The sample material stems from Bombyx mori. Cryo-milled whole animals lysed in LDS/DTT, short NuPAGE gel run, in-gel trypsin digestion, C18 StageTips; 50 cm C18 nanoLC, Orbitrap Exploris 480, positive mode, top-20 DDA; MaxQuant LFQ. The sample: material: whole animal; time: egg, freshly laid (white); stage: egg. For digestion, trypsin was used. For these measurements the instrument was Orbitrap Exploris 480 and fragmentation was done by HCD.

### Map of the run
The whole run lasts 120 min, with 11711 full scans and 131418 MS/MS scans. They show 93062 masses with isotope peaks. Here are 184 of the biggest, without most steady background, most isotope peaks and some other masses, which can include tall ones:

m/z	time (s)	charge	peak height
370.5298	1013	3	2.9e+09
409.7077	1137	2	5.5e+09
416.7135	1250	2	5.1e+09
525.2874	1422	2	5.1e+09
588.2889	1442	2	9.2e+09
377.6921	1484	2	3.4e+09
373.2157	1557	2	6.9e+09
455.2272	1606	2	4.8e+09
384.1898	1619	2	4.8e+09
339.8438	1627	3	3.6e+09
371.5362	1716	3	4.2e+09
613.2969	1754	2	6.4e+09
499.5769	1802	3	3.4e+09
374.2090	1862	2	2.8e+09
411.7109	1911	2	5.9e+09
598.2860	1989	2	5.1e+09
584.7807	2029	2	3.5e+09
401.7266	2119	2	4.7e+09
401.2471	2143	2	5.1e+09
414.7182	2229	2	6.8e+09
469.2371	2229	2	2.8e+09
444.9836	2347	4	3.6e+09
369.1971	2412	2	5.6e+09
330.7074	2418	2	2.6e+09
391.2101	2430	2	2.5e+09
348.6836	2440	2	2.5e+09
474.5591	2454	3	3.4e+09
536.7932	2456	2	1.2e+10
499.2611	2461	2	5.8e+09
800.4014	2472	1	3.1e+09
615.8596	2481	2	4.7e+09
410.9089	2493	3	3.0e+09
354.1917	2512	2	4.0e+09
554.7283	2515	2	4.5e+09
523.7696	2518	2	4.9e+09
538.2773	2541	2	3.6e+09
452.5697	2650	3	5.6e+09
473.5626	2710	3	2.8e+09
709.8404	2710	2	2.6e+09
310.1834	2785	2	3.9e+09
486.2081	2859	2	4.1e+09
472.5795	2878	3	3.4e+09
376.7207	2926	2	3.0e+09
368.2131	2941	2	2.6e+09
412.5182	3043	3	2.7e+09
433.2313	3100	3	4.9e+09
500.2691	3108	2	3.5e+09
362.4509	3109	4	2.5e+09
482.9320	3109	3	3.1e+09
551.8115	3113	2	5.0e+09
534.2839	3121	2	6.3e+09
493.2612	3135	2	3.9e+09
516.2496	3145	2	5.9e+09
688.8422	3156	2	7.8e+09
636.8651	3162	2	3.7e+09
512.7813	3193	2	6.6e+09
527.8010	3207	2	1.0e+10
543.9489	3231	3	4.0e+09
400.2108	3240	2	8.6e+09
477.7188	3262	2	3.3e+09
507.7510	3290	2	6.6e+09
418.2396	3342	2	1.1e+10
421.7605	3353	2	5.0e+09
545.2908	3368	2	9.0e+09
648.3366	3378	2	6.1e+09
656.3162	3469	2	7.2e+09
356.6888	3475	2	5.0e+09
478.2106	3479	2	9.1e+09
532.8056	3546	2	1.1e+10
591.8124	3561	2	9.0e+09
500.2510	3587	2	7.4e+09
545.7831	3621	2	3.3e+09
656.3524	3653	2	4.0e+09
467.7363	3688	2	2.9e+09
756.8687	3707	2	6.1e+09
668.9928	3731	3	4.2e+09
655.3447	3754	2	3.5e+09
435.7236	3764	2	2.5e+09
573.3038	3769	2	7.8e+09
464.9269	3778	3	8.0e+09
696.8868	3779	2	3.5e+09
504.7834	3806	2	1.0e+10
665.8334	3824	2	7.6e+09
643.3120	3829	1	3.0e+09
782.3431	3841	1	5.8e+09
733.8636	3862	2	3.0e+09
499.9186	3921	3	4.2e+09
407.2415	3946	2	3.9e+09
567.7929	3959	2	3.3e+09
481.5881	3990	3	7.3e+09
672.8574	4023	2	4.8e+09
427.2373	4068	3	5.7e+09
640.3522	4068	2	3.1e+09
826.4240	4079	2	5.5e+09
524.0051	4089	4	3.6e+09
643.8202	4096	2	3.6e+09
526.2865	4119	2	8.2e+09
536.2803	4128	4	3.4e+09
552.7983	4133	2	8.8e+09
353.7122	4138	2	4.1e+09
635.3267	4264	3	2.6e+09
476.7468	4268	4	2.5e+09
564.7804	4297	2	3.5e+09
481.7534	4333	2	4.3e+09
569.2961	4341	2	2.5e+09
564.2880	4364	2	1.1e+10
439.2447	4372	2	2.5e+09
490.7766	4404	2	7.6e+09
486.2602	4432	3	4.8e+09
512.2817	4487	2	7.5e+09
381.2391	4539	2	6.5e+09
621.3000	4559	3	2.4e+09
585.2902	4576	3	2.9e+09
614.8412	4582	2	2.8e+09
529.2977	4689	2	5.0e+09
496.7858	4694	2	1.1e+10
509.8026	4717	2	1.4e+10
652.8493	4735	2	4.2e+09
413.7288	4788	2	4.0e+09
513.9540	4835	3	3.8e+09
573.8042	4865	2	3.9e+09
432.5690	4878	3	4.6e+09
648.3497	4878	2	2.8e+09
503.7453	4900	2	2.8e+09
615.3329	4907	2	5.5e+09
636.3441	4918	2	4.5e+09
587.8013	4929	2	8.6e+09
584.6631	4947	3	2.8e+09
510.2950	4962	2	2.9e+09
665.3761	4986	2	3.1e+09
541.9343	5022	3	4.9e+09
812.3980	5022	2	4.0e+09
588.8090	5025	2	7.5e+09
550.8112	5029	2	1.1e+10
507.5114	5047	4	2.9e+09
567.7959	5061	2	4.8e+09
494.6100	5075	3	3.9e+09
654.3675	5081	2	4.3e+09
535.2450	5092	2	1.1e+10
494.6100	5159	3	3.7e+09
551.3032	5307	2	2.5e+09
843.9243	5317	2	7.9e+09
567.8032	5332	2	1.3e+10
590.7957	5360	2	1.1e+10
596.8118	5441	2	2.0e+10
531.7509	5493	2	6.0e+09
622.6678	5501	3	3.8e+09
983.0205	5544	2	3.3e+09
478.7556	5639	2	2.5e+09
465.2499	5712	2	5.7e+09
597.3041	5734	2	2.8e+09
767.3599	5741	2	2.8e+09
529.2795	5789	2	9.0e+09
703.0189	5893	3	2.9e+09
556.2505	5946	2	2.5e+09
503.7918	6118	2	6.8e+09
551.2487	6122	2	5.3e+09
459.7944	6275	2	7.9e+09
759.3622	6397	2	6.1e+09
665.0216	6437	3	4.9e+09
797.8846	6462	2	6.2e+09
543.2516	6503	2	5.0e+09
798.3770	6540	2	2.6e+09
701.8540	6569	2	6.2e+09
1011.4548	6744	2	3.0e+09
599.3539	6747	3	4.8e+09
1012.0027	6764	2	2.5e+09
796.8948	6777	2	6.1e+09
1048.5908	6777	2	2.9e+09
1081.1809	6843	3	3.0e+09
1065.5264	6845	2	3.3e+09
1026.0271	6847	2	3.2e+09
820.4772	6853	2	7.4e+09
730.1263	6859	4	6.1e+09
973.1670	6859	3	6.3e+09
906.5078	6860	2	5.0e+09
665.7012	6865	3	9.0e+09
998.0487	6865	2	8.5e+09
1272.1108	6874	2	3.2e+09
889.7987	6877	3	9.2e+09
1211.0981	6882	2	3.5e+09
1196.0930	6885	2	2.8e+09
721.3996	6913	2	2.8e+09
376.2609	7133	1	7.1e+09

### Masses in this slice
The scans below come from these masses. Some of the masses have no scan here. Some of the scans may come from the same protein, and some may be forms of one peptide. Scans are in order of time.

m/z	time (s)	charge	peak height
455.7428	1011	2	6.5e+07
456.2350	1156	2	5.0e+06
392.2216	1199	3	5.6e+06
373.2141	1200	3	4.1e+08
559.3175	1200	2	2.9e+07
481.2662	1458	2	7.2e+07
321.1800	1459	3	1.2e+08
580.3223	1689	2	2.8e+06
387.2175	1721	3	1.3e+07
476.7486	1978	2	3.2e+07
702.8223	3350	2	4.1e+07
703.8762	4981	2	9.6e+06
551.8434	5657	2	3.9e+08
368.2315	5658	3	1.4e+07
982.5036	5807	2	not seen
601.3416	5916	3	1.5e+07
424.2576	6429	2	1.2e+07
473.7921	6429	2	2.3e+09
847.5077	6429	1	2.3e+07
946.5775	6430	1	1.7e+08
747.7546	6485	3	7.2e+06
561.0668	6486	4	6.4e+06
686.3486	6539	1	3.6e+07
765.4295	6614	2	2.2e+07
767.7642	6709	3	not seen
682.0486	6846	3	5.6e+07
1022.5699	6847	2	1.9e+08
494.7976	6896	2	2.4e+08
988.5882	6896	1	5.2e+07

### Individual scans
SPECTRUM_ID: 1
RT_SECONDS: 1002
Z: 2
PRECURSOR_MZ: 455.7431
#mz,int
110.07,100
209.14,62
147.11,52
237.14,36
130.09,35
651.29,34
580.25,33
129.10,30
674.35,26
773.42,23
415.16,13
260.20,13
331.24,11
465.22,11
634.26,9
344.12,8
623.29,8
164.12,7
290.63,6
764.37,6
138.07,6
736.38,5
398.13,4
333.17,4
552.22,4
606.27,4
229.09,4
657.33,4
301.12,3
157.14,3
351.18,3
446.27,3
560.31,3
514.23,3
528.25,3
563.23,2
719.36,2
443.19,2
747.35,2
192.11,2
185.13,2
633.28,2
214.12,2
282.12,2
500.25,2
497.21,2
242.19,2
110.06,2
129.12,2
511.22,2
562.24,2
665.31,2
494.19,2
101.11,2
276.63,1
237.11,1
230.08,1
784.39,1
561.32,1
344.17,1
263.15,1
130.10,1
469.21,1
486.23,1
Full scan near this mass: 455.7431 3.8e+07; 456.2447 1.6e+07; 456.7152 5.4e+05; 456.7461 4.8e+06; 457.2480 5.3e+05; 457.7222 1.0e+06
Possible peptides:
#1 HVNNDALK, 0.99
Source protein: Apolipophorins (A0A8R2AKU9)
Peak identities:
147.11	y1+ +K
260.20	y2+ +L
331.24	y3+ +A
446.27	y4+ +D
560.31	y5+ +N
674.35	y6+ +N
773.42	y7+ +V
237.14	b2+ +HV
351.18	b3+ +N
465.22	b4+ +N
580.25	b5+ +D
290.63	b5++
651.29	b6+ +A
764.37	b7+ +L
129.10	y1-H2O+
130.09	y1-NH3+
242.19	y2-H2O+
657.33	y6-NH3+
333.17	b3-H2O+
562.24	b5-H2O+
563.23	b5-NH3+
282.12	b5-NH3++
633.28	b6-H2O+
634.26	b6-NH3+
747.35	b7-NH3+
209.14	a2+
623.29	a6+
736.38	a7+
157.14	internal AL-CO
185.13	internal AL
214.12	internal VN
229.09	internal NN
230.08	internal ND
301.12	internal NDA
344.12	internal NND
415.16	internal NNDA
443.19	internal VNND
101.11	K immonium
110.07	H immonium

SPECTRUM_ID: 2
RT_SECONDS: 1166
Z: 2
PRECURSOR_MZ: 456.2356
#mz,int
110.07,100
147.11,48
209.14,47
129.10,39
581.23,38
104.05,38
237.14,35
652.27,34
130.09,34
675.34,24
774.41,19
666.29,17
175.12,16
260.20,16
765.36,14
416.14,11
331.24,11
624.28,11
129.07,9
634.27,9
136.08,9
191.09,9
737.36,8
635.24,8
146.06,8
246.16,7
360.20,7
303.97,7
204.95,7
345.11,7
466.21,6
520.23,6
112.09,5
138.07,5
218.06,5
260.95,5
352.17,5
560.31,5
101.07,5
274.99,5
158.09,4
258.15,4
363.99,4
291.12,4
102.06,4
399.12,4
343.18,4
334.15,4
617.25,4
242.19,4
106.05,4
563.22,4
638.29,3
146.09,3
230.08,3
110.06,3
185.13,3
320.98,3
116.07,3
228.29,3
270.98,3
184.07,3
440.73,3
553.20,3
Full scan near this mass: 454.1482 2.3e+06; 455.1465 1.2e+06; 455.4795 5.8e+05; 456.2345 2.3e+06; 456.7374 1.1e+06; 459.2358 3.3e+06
Against scan 1, this peptide measures about 0.98 Da heavier. The peaks in common include scan 1's b2+, y1+, y2+, y3+ and y5+. Moved by the same mass, divided by the ion's charge: that scan's b3+ to 352.17, b4+ to 466.21, b5+ to 581.23, b5++ to 291.12, b6+ to 652.27.
Possible peptides:
#1 HVN[Deamidated]NDALK, 0.98
Source protein: Apolipophorins (A0A8R2AKU9)
Peak identities:
147.11	y1+ +K
260.20	y2+ +L
331.24	y3+ +A
560.31	y5+ +ND
675.34	y6+ +N[Deamidated]
774.41	y7+ +V
237.14	b2+ +HV
352.17	b3+ +N[Deamidated]
466.21	b4+ +N
581.23	b5+ +D
291.12	b5++
652.27	b6+ +A
765.36	b7+ +L
129.10	y1-H2O+
130.09	y1-NH3+
242.19	y2-H2O+
334.15	b3-H2O+
563.22	b5-H2O+
635.24	b6-NH3+
209.14	a2+
624.28	a6+
737.36	a7+
185.13	internal AL
230.08	internal N[Deamidated]N
345.11	internal N[Deamidated]ND
416.14	internal N[Deamidated]NDA
110.07	H immonium

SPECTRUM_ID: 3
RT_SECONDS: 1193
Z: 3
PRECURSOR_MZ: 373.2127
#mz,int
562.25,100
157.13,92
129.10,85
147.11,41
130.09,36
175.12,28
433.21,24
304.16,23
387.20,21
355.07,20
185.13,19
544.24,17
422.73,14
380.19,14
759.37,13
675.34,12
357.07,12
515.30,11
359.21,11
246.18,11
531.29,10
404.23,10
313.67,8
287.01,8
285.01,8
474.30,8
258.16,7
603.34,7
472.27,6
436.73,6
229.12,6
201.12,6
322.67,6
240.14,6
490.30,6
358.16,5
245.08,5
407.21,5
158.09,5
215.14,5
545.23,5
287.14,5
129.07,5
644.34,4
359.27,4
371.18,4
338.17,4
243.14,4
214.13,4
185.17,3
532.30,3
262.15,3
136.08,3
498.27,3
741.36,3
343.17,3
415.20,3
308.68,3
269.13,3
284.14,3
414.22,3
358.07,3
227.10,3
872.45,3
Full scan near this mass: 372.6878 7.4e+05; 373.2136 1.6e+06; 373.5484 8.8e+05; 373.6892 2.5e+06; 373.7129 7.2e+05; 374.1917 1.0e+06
Possible peptides:
#1 RTEKEDLVK, 0.99
Source protein: Apolipophorins (A0A8R2AKU9)
Peak identities:
147.11	y1+ +K
246.18	y2+ +V
359.27	y3+ +L
474.30	y4+ +D
603.34	y5+ +E
258.16	b2+ +RT
387.20	b3+ +E
515.30	b4+ +K
644.34	b5+ +E
322.67	b5++
759.37	b6+ +D
380.19	b6++
872.45	b7+ +L
436.73	b7++
129.10	y1-H2O+
130.09	y1-NH3+
498.27	b4-NH3+
313.67	b5-H2O++
741.36	b6-H2O+
371.18	b6-H2O++
359.21	a3+
358.16	internal EDL

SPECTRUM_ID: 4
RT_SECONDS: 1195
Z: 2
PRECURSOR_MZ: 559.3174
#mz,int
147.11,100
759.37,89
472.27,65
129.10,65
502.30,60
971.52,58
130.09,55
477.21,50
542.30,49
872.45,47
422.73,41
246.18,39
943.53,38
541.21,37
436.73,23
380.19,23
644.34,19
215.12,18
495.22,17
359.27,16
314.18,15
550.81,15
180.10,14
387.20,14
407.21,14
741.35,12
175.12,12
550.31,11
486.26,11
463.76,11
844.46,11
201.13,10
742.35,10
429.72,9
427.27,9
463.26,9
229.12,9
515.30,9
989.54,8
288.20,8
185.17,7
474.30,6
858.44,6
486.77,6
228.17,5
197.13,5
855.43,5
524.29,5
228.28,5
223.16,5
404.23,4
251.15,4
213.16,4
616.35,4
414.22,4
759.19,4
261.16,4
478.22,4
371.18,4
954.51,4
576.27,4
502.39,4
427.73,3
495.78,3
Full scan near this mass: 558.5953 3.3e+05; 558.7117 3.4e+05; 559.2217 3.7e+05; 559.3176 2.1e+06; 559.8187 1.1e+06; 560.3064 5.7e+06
Same neutral mass as scan 3, at another charge and at about the same time. Recurring here: scan 3's b6+, b6++, b7+, b7++, y1+, y2+, y3+ and y4+.
Possible peptides:
#1 RTEKEDLVK, 0.99
Source protein: Apolipophorins (A0A8R2AKU9)
Peak identities:
147.11	y1+ +K
246.18	y2+ +V
359.27	y3+ +L
474.30	y4+ +D
387.20	b3+ +RTE
515.30	b4+ +K
644.34	b5+ +E
759.37	b6+ +D
380.19	b6++
872.45	b7+ +L
436.73	b7++
971.52	b8+ +V
486.26	b8++
129.10	y1-H2O+
130.09	y1-NH3+
228.17	y2-H2O+
472.27	y8-H2O++
741.35	b6-H2O+
742.35	b6-NH3+
371.18	b6-H2O++
855.43	b7-NH3+
427.73	b7-H2O++
844.46	a7+
943.53	a8+
550.31	prec-H2O++
550.81	prec-NH3++
185.17	internal LV-CO
201.13	internal DL-CO
213.16	internal LV
229.12	internal DL

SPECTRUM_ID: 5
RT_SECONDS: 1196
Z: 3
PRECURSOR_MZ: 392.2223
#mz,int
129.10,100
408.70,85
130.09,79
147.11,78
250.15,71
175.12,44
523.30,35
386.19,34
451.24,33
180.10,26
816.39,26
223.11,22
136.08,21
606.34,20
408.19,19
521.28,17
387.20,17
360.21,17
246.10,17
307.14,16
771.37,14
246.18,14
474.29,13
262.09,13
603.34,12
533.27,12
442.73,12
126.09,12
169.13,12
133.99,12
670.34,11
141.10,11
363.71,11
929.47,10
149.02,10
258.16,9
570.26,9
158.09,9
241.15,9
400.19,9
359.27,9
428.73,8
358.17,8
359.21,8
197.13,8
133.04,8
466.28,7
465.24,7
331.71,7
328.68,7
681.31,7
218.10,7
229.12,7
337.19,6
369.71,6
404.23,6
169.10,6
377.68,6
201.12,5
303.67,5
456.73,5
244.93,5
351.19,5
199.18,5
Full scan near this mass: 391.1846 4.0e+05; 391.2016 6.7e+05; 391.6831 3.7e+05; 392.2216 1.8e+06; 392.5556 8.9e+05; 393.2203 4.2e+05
Relative to scan 4, this peptide measures about 57.02 Da heavier. Recurring here: scan 4's b3+, y1+, y2+, y3+ and y4+. Moved by the same mass, divided by the ion's charge: that scan's b6+ to 816.39, b6++ to 408.70, b7+ to 929.47, b7++ to 465.24.
Possible peptides:
#1 RTEK[Carbamidomethyl]EDLVK, 0.75
Source protein: Apolipophorins (A0A8R2AKU9), if the peptide is right
Peak identities:
147.11	y1+ +K
246.18	y2+ +V
359.27	y3+ +L
474.29	y4+ +D
603.34	y5+ +E
258.16	b2+ +RT
387.20	b3+ +E
351.19	b5++ +K[Carbamidomethyl]E
816.39	b6+ +D
408.70	b6++
929.47	b7+ +L
465.24	b7++
129.10	y1-H2O+
130.09	y1-NH3+
400.19	b6-NH3++
456.73	b7-NH3++
359.21	a3+
358.17	internal EDL

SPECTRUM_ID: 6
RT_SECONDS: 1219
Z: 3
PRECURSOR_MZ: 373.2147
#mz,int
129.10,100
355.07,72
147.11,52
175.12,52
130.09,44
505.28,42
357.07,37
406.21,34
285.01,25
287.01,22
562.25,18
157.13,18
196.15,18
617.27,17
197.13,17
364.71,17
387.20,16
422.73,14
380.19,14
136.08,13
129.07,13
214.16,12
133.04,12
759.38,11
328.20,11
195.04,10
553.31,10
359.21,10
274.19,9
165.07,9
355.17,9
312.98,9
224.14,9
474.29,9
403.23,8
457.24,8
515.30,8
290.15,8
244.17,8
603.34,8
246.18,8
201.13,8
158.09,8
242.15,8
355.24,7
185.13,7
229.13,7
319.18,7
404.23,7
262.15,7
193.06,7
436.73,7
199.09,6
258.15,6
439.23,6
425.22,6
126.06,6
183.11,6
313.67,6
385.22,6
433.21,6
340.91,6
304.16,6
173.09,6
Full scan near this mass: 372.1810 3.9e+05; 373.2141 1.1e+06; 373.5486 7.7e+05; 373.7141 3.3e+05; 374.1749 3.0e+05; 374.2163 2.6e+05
Same neutral mass as scan 4, at another charge and at about the same time. Shared peaks include scan 4's b3+, b4+, b6+, b6++, b7++, y1+, y2+ and y4+.
Possible peptides:
#1 RTEKEDLVK, 0.99
Source protein: Apolipophorins (A0A8R2AKU9)
Peak identities:
147.11	y1+ +K
246.18	y2+ +V
474.29	y4+ +DL
603.34	y5+ +E
258.15	b2+ +RT
387.20	b3+ +E
515.30	b4+ +K
759.38	b6+ +ED
380.19	b6++
436.73	b7++ +L
129.10	y1-H2O+
130.09	y1-NH3+
313.67	b5-H2O++
359.21	a3+

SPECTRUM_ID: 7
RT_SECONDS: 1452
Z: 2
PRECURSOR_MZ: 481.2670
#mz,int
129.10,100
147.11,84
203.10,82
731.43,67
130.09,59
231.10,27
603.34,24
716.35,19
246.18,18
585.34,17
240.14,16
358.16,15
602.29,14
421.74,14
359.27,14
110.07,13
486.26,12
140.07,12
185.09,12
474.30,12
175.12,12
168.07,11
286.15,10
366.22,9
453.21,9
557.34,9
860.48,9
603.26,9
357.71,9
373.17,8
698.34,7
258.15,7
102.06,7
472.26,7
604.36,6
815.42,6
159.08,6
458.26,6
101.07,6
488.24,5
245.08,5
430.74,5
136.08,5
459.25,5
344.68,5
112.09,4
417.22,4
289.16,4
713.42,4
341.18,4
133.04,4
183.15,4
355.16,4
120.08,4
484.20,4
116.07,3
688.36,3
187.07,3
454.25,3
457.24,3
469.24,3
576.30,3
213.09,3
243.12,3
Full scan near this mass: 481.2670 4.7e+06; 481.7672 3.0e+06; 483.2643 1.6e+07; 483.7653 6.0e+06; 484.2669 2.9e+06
Against scan 3, this peptide measures about 156.10 Da lighter. Shared peaks include scan 3's y1+, y2+, y3+, y4+ and y5+. Shifted by that mass: scan 3's b3+ to 231.10 (b2+ here), b5+ to 488.24 (b4+ here), b7+ to 716.35 (b6+ here).
Possible peptides:
#1 TEKEDLVK, 0.99
Source protein: Apolipophorins (A0A8R2AKU9)
Peak identities:
147.11	y1+ +K
246.18	y2+ +V
359.27	y3+ +L
474.30	y4+ +D
603.34	y5+ +E
731.43	y6+ +K
366.22	y6++
860.48	y7+ +E
430.74	y7++
231.10	b2+ +TE
488.24	b4+ +KE
716.35	b6+ +DL
815.42	b7+ +V
129.10	y1-H2O+
130.09	y1-NH3+
713.42	y6-H2O+
357.71	y6-NH3++
421.74	y7-H2O++
213.09	b2-H2O+
341.18	b3-H2O+
698.34	b6-H2O+
203.10	a2+
688.36	a6+
472.26	prec-H2O++
240.14	internal EK-H2O
245.08	internal ED
258.15	internal EK
355.16	internal KED-H2O
358.16	internal EDL
373.17	internal KED
486.26	internal KEDL
102.06	E immonium

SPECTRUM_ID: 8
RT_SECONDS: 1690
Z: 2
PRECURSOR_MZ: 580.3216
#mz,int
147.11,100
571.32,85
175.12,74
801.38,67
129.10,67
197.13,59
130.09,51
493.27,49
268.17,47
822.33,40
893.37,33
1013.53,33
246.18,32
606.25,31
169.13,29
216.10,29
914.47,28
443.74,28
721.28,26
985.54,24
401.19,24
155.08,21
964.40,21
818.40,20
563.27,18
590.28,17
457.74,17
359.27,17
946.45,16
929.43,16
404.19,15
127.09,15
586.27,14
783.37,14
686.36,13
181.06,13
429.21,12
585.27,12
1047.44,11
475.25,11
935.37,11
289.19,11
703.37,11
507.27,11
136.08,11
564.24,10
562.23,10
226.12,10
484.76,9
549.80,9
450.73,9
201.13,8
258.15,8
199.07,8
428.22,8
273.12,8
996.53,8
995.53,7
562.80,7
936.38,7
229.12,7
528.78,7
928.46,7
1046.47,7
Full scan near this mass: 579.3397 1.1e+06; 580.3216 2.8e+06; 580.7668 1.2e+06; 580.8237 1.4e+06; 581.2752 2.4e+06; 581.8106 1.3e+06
Relative to scan 6, the neutral mass is about 42.01 Da heavier. Shared peaks include that scan's y1+ and y2+. Shifted by that mass, divided by the ion's charge: that scan's b3+ to 429.21, b6+ to 801.38, b6++ to 401.19, b7++ to 457.74.
Possible peptides:
#1 [Acetyl]-RTEKEDLVK, 0.50
Source protein: Apolipophorins (A0A8R2AKU9), if the peptide is right
Peak identities:
147.11	y1+ +K
246.18	y2+ +V
359.27	y3+ +L
429.21	b3+ +[Acetyl]-RTE
686.36	b5+ +KE
801.38	b6+ +D
401.19	b6++
914.47	b7+ +L
457.74	b7++
1013.53	b8+ +V
507.27	b8++
129.10	y1-H2O+
130.09	y1-NH3+
783.37	b6-H2O+
995.53	b8-H2O+
985.54	a8+
571.32	prec-H2O++

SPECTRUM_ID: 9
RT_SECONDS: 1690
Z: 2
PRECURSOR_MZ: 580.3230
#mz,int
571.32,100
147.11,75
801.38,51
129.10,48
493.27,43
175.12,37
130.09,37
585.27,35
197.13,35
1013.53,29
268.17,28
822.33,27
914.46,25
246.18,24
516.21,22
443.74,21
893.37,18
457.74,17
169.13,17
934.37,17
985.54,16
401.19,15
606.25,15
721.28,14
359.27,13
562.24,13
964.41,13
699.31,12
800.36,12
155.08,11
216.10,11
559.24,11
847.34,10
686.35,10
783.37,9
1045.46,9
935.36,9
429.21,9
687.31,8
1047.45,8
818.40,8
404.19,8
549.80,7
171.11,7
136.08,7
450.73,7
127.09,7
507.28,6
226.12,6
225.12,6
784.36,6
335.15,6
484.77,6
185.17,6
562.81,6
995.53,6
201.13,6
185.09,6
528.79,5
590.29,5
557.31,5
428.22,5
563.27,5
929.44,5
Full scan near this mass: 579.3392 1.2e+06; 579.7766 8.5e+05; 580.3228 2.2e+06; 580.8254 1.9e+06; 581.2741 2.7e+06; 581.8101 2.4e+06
Possible peptides:
#1 [Acetyl]-RTEKEDLVK, 0.50
Source protein: Apolipophorins (A0A8R2AKU9), if the peptide is right
Peak identities:
147.11	y1+ +K
246.18	y2+ +V
359.27	y3+ +L
429.21	b3+ +[Acetyl]-RTE
557.31	b4+ +K
686.35	b5+ +E
801.38	b6+ +D
401.19	b6++
914.46	b7+ +L
457.74	b7++
1013.53	b8+ +V
129.10	y1-H2O+
130.09	y1-NH3+
783.37	b6-H2O+
784.36	b6-NH3+
995.53	b8-H2O+
985.54	a8+
571.32	prec-H2O++

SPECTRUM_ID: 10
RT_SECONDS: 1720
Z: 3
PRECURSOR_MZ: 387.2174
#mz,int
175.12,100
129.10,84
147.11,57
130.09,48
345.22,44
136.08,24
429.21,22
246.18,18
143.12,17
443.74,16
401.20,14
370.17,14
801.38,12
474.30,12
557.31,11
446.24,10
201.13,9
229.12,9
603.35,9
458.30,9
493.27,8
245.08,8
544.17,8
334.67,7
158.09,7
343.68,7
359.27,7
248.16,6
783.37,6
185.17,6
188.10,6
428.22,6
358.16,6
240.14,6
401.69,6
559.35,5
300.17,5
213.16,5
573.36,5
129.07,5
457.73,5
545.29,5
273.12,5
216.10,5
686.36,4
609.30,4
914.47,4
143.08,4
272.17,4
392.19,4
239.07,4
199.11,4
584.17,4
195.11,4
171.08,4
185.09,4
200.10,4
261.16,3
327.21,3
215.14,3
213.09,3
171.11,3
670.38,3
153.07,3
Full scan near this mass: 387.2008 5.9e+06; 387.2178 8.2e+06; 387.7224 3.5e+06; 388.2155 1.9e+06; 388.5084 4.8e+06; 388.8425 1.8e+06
Against scan 6, this peptide measures about 42.01 Da heavier. Recurring here: that scan's y1+, y2+, y4+ and y5+. Moved by the same mass, divided by the ion's charge: that scan's b2+ to 300.17, b3+ to 429.21, b4+ to 557.31, b6+ to 801.38, b7++ to 457.73.
Possible peptides:
#1 [Acetyl]-RTEKEDLVK, 0.75
Source protein: Apolipophorins (A0A8R2AKU9), if the peptide is right
Peak identities:
147.11	y1+ +K
246.18	y2+ +V
359.27	y3+ +L
474.30	y4+ +D
603.35	y5+ +E
300.17	b2+ +[Acetyl]-RT
429.21	b3+ +E
557.31	b4+ +K
686.36	b5+ +E
343.68	b5++
801.38	b6+ +D
914.47	b7+ +L
457.73	b7++
129.10	y1-H2O+
130.09	y1-NH3+
334.67	b5-H2O++
783.37	b6-H2O+
392.19	b6-H2O++
272.17	a2+
358.16	internal EDL

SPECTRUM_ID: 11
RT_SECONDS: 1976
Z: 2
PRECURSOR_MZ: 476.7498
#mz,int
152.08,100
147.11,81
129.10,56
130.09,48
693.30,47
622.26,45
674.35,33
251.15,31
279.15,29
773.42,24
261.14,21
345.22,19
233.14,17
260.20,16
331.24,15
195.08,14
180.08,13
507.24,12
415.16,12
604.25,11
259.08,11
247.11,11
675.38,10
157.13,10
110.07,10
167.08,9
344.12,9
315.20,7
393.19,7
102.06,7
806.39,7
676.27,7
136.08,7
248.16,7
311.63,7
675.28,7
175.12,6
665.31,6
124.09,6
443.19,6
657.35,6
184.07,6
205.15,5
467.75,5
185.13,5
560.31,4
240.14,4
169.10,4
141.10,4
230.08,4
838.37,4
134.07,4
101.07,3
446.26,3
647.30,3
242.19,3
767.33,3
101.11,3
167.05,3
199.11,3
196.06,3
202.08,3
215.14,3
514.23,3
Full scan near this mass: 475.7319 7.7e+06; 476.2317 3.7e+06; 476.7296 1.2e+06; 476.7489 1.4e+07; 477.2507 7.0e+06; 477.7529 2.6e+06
Relative to scan 1, this peptide measures about 42.01 Da heavier. Recurring here: that scan's y1+, y2+, y3+, y4+, y5+, y6+ and y7+. Shifted by that mass, divided by the ion's charge: that scan's b2+ to 279.15, b3+ to 393.19, b4+ to 507.24, b5+ to 622.26, b5++ to 311.63.
Possible peptides:
#1 [Acetyl]-HVNNDALK, 0.90
Source protein: Apolipophorins (A0A8R2AKU9)
Peak identities:
147.11	y1+ +K
260.20	y2+ +L
331.24	y3+ +A
446.26	y4+ +D
560.31	y5+ +N
674.35	y6+ +N
773.42	y7+ +V
180.08	b1+ +[Acetyl]-H
279.15	b2+ +V
393.19	b3+ +N
507.24	b4+ +N
622.26	b5+ +D
311.63	b5++
693.30	b6+ +A
806.39	b7+ +L
129.10	y1-H2O+
130.09	y1-NH3+
242.19	y2-H2O+
261.14	b2-H2O+
604.25	b5-H2O+
675.28	b6-H2O+
676.27	b6-NH3+
152.08	a1+
251.15	a2+
665.31	a6+
467.75	prec-H2O++
157.13	internal AL-CO
185.13	internal AL
202.08	internal ND-CO
230.08	internal ND
344.12	internal NND
415.16	internal NNDA
101.11	K immonium
110.07	H immonium

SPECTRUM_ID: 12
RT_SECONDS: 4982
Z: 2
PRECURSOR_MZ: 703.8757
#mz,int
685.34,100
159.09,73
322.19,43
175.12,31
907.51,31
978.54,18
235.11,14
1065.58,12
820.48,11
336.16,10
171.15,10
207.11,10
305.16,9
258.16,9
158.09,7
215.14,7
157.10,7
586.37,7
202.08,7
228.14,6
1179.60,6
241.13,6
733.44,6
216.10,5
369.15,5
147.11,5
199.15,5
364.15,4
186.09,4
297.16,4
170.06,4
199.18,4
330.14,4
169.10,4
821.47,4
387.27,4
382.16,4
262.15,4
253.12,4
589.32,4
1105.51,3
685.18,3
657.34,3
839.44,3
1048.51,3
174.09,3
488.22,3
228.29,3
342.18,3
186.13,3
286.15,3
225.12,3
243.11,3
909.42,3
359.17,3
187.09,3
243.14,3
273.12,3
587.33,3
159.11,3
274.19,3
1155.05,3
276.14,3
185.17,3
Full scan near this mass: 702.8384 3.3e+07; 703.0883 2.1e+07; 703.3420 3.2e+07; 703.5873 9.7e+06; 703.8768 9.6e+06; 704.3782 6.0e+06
Possible peptides:
#1 VGANSASSFAQLVR, 0.99
Source protein: Apolipophorins (A0A8R2AKU9)
Peak identities:
175.12	y1+ +R
274.19	y2+ +V
387.27	y3+ +L
586.37	y5+ +AQ
733.44	y6+ +F
820.48	y7+ +S
907.51	y8+ +S
978.54	y9+ +A
1065.58	y10+ +S
1179.60	y11+ +N
157.10	b2+ +VG
228.14	b3+ +A
342.18	b4+ +N
158.09	y1-NH3+
243.11	internal GAN
273.12	internal ANS
330.14	internal GANS

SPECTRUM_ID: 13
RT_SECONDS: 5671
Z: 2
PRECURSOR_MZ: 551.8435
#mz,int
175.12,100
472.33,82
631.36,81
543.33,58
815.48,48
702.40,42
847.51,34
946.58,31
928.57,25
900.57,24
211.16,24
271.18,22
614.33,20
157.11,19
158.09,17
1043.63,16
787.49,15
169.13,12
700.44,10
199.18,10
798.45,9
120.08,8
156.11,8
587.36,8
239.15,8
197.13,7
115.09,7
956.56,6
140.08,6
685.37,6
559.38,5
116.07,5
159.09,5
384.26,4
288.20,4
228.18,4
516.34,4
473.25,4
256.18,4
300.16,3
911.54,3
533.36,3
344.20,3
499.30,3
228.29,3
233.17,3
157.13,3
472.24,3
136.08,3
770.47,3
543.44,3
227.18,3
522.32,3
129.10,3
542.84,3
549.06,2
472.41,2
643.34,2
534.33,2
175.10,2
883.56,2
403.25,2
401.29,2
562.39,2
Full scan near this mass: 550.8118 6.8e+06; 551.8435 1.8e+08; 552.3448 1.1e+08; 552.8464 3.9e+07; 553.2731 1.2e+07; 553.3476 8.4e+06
Possible peptides:
#1 RVFLDALLR, 0.99
Source protein: Apolipophorins (A0A8R2AKU9)
Peak identities:
175.12	y1+ +R
288.20	y2+ +L
401.29	y3+ +L
472.33	y4+ +A
587.36	y5+ +D
700.44	y6+ +L
847.51	y7+ +F
946.58	y8+ +V
256.18	b2+ +RV
403.25	b3+ +F
516.34	b4+ +L
631.36	b5+ +D
702.40	b6+ +A
815.48	b7+ +L
928.57	b8+ +L
157.11	y1-H2O+
158.09	y1-NH3+
271.18	y2-NH3+
384.26	y3-NH3+
239.15	b2-NH3+
499.30	b4-NH3+
614.33	b5-NH3+
685.37	b6-NH3+
798.45	b7-NH3+
911.54	b8-NH3+
228.18	a2+
787.49	a7+
900.57	a8+
542.84	prec-H2O++
543.33	prec-NH3++
199.18	internal LL-CO
227.18	internal LL
300.16	internal LDA
120.08	F immonium

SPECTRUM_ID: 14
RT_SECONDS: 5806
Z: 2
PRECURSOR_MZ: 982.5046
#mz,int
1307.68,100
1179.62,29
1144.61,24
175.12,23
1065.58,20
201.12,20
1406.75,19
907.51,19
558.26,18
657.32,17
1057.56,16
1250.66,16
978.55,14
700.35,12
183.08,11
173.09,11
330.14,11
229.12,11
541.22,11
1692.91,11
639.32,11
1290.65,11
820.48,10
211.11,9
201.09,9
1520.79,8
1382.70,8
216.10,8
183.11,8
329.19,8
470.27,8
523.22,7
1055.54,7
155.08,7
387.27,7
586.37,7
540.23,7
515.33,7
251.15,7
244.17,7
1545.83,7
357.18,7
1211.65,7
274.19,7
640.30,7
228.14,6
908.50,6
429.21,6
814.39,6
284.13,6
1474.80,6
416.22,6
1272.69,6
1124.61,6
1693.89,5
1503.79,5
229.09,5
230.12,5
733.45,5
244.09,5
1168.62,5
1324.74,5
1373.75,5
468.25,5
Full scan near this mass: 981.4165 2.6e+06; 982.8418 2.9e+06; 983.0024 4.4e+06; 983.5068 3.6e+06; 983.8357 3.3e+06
Against scan 12, this peptide measures about 557.26 Da heavier. Recurring here: scan 12's y3+, y5+, y6+, y7+, y8+, y9+, y10+ and y11+.
Possible peptides:
#1 [Acetyl]-SVTNNVGANSASSFAQLVR, 0.75
Source protein: Apolipophorins (A0A8R2AKU9), if the peptide is right
Peak identities:
175.12	y1+ +R
274.19	y2+ +V
387.27	y3+ +L
515.33	y4+ +Q
586.37	y5+ +A
733.45	y6+ +F
820.48	y7+ +S
907.51	y8+ +S
978.55	y9+ +A
1065.58	y10+ +S
1179.62	y11+ +N
1250.66	y12+ +A
1307.68	y13+ +G
1406.75	y14+ +V
1520.79	y15+ +N
229.12	b2+ +[Acetyl]-SV
558.26	b5+ +TNN
657.32	b6+ +V
1290.65	y13-NH3+
211.11	b2-H2O+
639.32	b6-H2O+
640.30	b6-NH3+
201.12	a2+
216.10	internal TN
228.14	internal VGA
229.09	internal NN
429.21	internal VTNN

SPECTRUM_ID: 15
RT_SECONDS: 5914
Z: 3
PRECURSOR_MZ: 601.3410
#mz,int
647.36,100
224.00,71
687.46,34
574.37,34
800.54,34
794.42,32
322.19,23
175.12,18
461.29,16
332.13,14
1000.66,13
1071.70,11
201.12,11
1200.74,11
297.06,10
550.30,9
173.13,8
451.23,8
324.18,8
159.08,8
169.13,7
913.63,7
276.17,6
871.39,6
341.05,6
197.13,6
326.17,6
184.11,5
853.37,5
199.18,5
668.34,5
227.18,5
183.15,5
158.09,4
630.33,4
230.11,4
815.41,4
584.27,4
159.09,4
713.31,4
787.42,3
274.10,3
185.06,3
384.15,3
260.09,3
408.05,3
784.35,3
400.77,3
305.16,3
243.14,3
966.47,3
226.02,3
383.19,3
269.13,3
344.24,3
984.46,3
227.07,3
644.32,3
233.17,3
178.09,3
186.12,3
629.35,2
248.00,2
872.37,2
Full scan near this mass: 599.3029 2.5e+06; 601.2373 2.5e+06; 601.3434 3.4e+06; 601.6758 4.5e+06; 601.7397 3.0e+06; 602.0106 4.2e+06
Possible peptides:
#1 AGTGDSIEASILILK[Carbamidomethyl]TR, 0.90
Source protein: Apolipophorins (A0A8R2AKU9)
Peak identities:
175.12	y1+ +R
276.17	y2+ +T
461.29	y3+ +K[Carbamidomethyl]
574.37	y4+ +L
687.46	y5+ +I
344.24	y5++
800.54	y6+ +L
400.77	y6++
913.63	y7+ +I
1000.66	y8+ +S
1071.70	y9+ +A
1200.74	y10+ +E
230.11	b3+ +AGT
158.09	y1-NH3+
269.13	b4-H2O+
384.15	b5-H2O+
584.27	b7-H2O+
713.31	b8-H2O+
784.35	b9-H2O+
871.39	b10-H2O+
260.09	internal GDS
274.10	internal TGD

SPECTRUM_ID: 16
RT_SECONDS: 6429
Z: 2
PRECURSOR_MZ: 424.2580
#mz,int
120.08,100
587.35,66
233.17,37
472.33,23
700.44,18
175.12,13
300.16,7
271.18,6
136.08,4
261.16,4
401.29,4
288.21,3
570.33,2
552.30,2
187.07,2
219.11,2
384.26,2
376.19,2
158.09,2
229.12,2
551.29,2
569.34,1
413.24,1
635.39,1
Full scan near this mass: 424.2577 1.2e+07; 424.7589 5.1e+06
Compared with scan 13, the neutral mass is about 255.17 Da lighter. Shared peaks include that scan's y1+, y2+, y3+, y4+, y5+ and y6+. Moved by the same mass: that scan's b4+ to 261.16 (b2+ here), b5+ to 376.19 (b3+ here).
Possible peptides:
#1 FLDALLR, 0.99
Source protein: Apolipophorins (A0A8R2AKU9)
Peak identities:
175.12	y1+ +R
288.21	y2+ +L
401.29	y3+ +L
472.33	y4+ +A
587.35	y5+ +D
700.44	y6+ +L
261.16	b2+ +FL
376.19	b3+ +D
158.09	y1-NH3+
271.18	y2-NH3+
384.26	y3-NH3+
569.34	y5-H2O+
570.33	y5-NH3+
233.17	a2+
187.07	internal DA
229.12	internal LD
300.16	internal LDA
413.24	internal LDAL
120.08	F immonium

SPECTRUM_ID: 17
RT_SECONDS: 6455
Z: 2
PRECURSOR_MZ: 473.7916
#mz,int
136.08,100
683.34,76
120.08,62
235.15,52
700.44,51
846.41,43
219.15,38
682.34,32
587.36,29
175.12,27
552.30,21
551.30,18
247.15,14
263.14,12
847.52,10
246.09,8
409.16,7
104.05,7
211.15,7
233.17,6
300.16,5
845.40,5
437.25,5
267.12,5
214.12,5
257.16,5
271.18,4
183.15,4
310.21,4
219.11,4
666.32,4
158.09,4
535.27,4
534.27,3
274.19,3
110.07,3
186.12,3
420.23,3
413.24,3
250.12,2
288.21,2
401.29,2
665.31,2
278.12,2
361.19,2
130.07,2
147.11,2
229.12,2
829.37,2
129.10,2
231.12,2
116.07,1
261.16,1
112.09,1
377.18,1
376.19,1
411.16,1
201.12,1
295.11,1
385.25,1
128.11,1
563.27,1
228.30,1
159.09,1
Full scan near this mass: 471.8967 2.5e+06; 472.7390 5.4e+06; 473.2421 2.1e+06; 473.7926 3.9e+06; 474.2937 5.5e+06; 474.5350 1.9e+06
Against scan 16, the neutral mass is about 99.07 Da heavier. The two peak together, so the shorter may have broken off the longer in the ion source. Recurring here: scan 16's y1+, y2+, y3+, y5+ and y6+.
Possible peptides:
#1 VFLDALLR, 0.99
Source protein: Apolipophorins (A0A8R2AKU9)
Peak identities:
175.12	y1+ +R
288.21	y2+ +L
401.29	y3+ +L
587.36	y5+ +DA
700.44	y6+ +L
847.52	y7+ +F
247.15	b2+ +VF
158.09	y1-NH3+
271.18	y2-NH3+
219.15	a2+
300.16	internal LDA
376.19	internal FLD
413.24	internal LDAL
112.09	R-NH3 immonium
120.08	F immonium

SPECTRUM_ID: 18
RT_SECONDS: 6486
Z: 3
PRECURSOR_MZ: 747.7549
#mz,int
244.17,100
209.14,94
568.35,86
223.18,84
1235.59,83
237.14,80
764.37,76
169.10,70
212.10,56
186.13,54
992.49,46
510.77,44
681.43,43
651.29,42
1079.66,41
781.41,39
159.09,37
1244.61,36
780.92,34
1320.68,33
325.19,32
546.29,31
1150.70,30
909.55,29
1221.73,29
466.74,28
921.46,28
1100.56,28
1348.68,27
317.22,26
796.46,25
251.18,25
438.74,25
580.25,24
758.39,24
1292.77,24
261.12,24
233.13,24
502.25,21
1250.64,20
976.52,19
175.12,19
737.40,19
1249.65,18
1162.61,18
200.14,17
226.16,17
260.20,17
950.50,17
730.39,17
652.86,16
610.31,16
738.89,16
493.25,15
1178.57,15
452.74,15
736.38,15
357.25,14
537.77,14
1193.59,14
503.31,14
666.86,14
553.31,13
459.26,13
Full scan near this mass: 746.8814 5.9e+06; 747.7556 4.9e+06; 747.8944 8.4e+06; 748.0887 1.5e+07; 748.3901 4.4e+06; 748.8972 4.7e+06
Compared with scan 1, this peptide measures about 1330.77 Da heavier. Recurring here: scan 1's b2+, b5+, b6+ and b7+.
Possible peptides:
#1 HVNNDALK[Carbamidomethyl]AAAGLLDLPNLPK, 0.90
Source protein: Apolipophorins (A0A8R2AKU9)
Peak identities:
244.17	y2+ +PK
357.25	y3+ +L
568.35	y5+ +PN
681.43	y6+ +L
796.46	y7+ +D
909.55	y8+ +L
1079.66	y10+ +GL
1150.70	y11+ +A
1221.73	y12+ +A
1292.77	y13+ +A
237.14	b2+ +HV
580.25	b5+ +NND
651.29	b6+ +A
764.37	b7+ +L
510.77	b9++ +K[Carbamidomethyl]A
546.29	b10++ +A
1162.61	b11+ +A
610.31	b12++ +G
666.86	b13++ +L
780.92	b15++ +LD
226.16	y2-H2O+
503.31	y9-NH3++
466.74	b8-NH3++
502.25	b9-NH3++
537.77	b10-NH3++
209.14	a2+
736.38	a7+
212.10	internal PN
325.19	internal LPN
781.41	b15++ isotope

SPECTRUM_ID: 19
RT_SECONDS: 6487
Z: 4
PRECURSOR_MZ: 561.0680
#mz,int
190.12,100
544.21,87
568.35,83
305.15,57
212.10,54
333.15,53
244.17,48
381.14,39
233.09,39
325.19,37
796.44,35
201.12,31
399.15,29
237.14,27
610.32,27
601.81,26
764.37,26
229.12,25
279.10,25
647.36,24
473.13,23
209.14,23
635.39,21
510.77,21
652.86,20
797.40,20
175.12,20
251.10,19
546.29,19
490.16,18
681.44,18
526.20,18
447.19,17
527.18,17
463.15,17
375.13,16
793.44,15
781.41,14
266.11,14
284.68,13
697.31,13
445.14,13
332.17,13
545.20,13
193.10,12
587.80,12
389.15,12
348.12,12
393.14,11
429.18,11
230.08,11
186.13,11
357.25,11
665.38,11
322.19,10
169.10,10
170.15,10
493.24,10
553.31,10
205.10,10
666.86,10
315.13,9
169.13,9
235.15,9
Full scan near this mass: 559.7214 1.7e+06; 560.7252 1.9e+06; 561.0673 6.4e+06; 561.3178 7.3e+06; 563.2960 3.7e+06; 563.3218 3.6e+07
Same neutral mass as scan 18, in a different charge state and at about the same time. Shared peaks include that scan's b9++, b10++, b12++, b13++, y2+, y3+, y5+ and y6+.
Possible peptides:
#1 HVNNDALK[Carbamidomethyl]AAAGLLDLPNLPK, 0.70
Source protein: Apolipophorins (A0A8R2AKU9), if the peptide is right
Peak identities:
244.17	y2+ +PK
357.25	y3+ +L
568.35	y5+ +PN
284.68	y5++
681.44	y6+ +L
237.14	b2+ +HV
764.37	b7+
510.77	b9++ +K[Carbamidomethyl]A
546.29	b10++ +A
610.32	b12++ +AG
666.86	b13++ +L
601.81	b12-NH3++
209.14	a2+
325.19	internal LPN

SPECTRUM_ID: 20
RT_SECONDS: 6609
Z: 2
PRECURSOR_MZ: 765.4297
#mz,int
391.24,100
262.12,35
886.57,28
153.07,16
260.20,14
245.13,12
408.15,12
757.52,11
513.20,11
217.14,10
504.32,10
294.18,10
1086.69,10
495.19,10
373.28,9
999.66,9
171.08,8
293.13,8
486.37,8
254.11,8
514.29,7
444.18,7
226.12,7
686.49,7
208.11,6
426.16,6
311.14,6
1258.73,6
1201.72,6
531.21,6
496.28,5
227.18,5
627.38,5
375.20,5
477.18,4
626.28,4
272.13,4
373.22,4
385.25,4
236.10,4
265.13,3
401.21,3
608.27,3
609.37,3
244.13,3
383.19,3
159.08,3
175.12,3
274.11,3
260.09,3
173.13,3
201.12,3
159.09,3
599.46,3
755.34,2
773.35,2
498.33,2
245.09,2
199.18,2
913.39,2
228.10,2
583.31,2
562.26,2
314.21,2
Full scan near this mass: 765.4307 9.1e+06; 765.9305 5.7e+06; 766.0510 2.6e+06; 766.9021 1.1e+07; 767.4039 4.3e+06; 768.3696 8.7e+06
Possible peptides:
#1 [Acetyl]-AGTGDSIEASILILK, 0.85
Source protein: Apolipophorins (A0A8R2AKU9)
Peak identities:
260.20	y2+ +LK
373.28	y3+ +I
486.37	y4+ +L
686.49	y6+ +SI
757.52	y7+ +A
886.57	y8+ +E
999.66	y9+ +I
1086.69	y10+ +S
1201.72	y11+ +D
1258.73	y12+ +G
171.08	b2+ +[Acetyl]-AG
272.13	b3+ +T
444.18	b5+ +GD
531.21	b6+ +S
153.07	b2-H2O+
254.11	b3-H2O+
311.14	b4-H2O+
426.16	b5-H2O+
513.20	b6-H2O+
626.28	b7-H2O+
913.39	b10-H2O+
244.13	a3+
260.09	internal GDS
274.11	internal TGD
314.21	internal SIL
385.25	internal ASIL
401.21	internal SIEA

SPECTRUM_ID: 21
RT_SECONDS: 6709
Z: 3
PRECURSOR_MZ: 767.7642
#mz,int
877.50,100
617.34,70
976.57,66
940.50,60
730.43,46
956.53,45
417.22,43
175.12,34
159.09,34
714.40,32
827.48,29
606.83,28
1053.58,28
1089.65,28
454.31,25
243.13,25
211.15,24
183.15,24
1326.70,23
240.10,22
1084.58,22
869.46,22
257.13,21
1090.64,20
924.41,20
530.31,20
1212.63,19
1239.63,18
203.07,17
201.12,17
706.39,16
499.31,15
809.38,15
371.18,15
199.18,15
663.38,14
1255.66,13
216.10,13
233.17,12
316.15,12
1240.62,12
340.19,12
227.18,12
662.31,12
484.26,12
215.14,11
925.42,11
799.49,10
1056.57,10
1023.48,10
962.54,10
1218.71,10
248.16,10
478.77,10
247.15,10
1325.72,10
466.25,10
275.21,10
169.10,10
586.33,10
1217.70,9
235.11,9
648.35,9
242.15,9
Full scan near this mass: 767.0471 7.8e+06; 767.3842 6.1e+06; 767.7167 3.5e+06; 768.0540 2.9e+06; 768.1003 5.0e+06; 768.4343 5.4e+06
Possible peptides:
#1 TRQLSQLEQQLVFLSLGNAR, 0.99
Source protein: Apolipophorins (A0A8R2AKU9)
Peak identities:
175.12	y1+ +R
417.22	y4+ +GNA
530.31	y5+ +L
617.34	y6+ +S
730.43	y7+ +L
877.50	y8+ +F
976.57	y9+ +V
1089.65	y10+ +L
1217.70	y11+ +Q
586.33	b5+
714.40	b6+ +Q
827.48	b7+ +L
956.53	b8+ +E
478.77	b8++
1084.58	b9+ +Q
1212.63	b10+ +Q
606.83	b10++
1325.72	b11+ +L
663.38	b11++
962.54	b17-H2O++
799.49	a7+
201.12	internal LS
215.14	internal LE-CO
216.10	internal SQ
242.15	internal QL
243.13	internal LE
247.15	internal VF
257.13	internal QQ
1218.71	y11+ isotope

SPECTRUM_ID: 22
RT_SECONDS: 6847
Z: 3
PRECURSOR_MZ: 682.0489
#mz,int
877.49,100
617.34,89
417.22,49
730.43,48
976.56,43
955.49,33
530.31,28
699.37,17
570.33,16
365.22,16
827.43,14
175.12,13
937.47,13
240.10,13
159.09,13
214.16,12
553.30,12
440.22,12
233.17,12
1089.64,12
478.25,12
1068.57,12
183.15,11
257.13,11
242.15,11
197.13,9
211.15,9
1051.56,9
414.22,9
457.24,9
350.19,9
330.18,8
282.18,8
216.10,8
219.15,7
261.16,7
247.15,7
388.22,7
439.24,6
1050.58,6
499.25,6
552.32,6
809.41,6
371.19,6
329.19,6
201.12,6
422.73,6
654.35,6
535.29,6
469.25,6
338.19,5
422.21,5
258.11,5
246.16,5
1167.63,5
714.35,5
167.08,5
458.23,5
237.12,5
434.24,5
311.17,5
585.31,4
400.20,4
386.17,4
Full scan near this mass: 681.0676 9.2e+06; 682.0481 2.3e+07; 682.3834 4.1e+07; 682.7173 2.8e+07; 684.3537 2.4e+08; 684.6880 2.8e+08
Against scan 21, the neutral mass is about 257.15 Da lighter. Recurring here: scan 21's y1+, y4+, y5+, y6+, y7+, y8+, y9+ and y10+. Shifted by that mass: scan 21's b5+ to 329.19 (b3+ here), b6+ to 457.24 (b4+ here), b7+ to 570.33 (b5+ here), b8+ to 699.37 (b6+ here), b9+ to 827.43 (b7+ here).
Possible peptides:
#1 QLSQLEQQLVFLSLGNAR, 0.99
Source protein: Apolipophorins (A0A8R2AKU9)
Peak identities:
175.12	y1+ +R
246.16	y2+ +A
417.22	y4+ +GN
530.31	y5+ +L
617.34	y6+ +S
730.43	y7+ +L
877.49	y8+ +F
976.56	y9+ +V
1089.64	y10+ +L
242.15	b2+ +QL
329.19	b3+ +S
457.24	b4+ +Q
570.33	b5+ +L
699.37	b6+ +E
827.43	b7+ +Q
955.49	b8+ +Q
1068.57	b9+ +L
1167.63	b10+ +V
400.20	y4-NH3+
311.17	b3-H2O+
439.24	b4-H2O+
440.22	b4-NH3+
552.32	b5-H2O+
553.30	b5-NH3+
809.41	b7-H2O+
937.47	b8-H2O+
214.16	a2+
201.12	internal LS
216.10	internal SQ
219.15	internal VF-CO
233.17	internal FL-CO
240.10	internal EQ-H2O
247.15	internal VF
257.13	internal QQ
258.11	internal EQ
261.16	internal FL
371.19	internal QLE
386.17	internal EQQ
499.25	internal QLEQ

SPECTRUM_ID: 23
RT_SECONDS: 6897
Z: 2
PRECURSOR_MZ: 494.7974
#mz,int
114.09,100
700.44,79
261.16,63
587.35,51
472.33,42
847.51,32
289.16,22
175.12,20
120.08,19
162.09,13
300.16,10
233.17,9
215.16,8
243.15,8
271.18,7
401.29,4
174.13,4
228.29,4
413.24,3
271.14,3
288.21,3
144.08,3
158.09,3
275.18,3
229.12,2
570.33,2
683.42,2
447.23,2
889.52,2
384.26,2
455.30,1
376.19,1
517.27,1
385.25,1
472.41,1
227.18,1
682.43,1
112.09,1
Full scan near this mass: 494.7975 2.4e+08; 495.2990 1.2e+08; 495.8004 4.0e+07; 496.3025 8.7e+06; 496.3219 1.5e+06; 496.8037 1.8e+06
Relative to scan 17, this peptide measures about 42.01 Da heavier. The peaks in common include scan 17's y1+, y2+, y3+, y5+, y6+ and y7+. Moved by the same mass: scan 17's b2+ to 289.16.
Possible peptides:
#1 [Acetyl]-VFLDALLR, 0.85
Source protein: Apolipophorins (A0A8R2AKU9)
Peak identities:
175.12	y1+ +R
288.21	y2+ +L
401.29	y3+ +L
472.33	y4+ +A
587.35	y5+ +D
700.44	y6+ +L
847.51	y7+ +F
289.16	b2+ +[Acetyl]-VF
517.27	b4+ +LD
158.09	y1-NH3+
271.18	y2-NH3+
384.26	y3-NH3+
455.30	y4-NH3+
570.33	y5-NH3+
682.43	y6-H2O+
683.42	y6-NH3+
271.14	b2-H2O+
114.09	a1+
261.16	a2+
227.18	internal LL
229.12	internal LD
300.16	internal LDA
376.19	internal FLD
413.24	internal LDAL
447.23	internal FLDA
112.09	R-NH3 immonium
120.08	F immonium

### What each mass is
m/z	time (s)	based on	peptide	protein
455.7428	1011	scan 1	HVNNDALK	Apolipophorins (A0A8R2AKU9)
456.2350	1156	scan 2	HVN[Deamidated]NDALK	Apolipophorins (A0A8R2AKU9)
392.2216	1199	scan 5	RTEK[Carbamidomethyl]EDLVK (uncertain)	Apolipophorins (A0A8R2AKU9), if the peptide is right
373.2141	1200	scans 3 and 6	RTEKEDLVK	Apolipophorins (A0A8R2AKU9)
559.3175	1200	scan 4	RTEKEDLVK	Apolipophorins (A0A8R2AKU9)
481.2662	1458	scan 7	TEKEDLVK	Apolipophorins (A0A8R2AKU9)
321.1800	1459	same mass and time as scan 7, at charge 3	TEKEDLVK	Apolipophorins (A0A8R2AKU9)
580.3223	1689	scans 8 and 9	[Acetyl]-RTEKEDLVK (uncertain)	Apolipophorins (A0A8R2AKU9), if the peptide is right
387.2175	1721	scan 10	[Acetyl]-RTEKEDLVK (uncertain)	Apolipophorins (A0A8R2AKU9), if the peptide is right
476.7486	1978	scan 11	[Acetyl]-HVNNDALK	Apolipophorins (A0A8R2AKU9)
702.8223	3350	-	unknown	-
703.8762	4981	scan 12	VGANSASSFAQLVR	Apolipophorins (A0A8R2AKU9)
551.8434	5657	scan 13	RVFLDALLR	Apolipophorins (A0A8R2AKU9)
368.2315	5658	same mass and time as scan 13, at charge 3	RVFLDALLR	Apolipophorins (A0A8R2AKU9)
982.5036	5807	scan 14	[Acetyl]-SVTNNVGANSASSFAQLVR (uncertain)	Apolipophorins (A0A8R2AKU9), if the peptide is right
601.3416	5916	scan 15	AGTGDSIEASILILK[Carbamidomethyl]TR	Apolipophorins (A0A8R2AKU9)
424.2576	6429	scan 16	FLDALLR	Apolipophorins (A0A8R2AKU9)
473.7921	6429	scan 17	VFLDALLR	Apolipophorins (A0A8R2AKU9)
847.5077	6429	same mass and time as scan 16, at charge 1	FLDALLR	Apolipophorins (A0A8R2AKU9)
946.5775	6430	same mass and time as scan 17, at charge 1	VFLDALLR	Apolipophorins (A0A8R2AKU9)
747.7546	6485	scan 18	HVNNDALK[Carbamidomethyl]AAAGLLDLPNLPK	Apolipophorins (A0A8R2AKU9)
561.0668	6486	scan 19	HVNNDALK[Carbamidomethyl]AAAGLLDLPNLPK (uncertain)	Apolipophorins (A0A8R2AKU9), if the peptide is right
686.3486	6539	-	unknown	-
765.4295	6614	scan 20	[Acetyl]-AGTGDSIEASILILK	Apolipophorins (A0A8R2AKU9)
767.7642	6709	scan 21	TRQLSQLEQQLVFLSLGNAR	Apolipophorins (A0A8R2AKU9)
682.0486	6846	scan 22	QLSQLEQQLVFLSLGNAR	Apolipophorins (A0A8R2AKU9)
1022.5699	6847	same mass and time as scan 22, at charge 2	QLSQLEQQLVFLSLGNAR	Apolipophorins (A0A8R2AKU9)
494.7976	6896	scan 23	[Acetyl]-VFLDALLR	Apolipophorins (A0A8R2AKU9)
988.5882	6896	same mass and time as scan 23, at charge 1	[Acetyl]-VFLDALLR	Apolipophorins (A0A8R2AKU9)

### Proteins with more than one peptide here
- Scans 1, 2, 3, 4, 6, 7, 11, 12, 13, 15, 16, 17, 18, 20, 21, 22 and 23: 12 peptides of Apolipophorins (A0A8R2AKU9). These scans cover residues 309-322, 326-334 and 347-411 of its 3314 residues. Scans 5, 8, 9, 10, 14 and 19 may belong here too.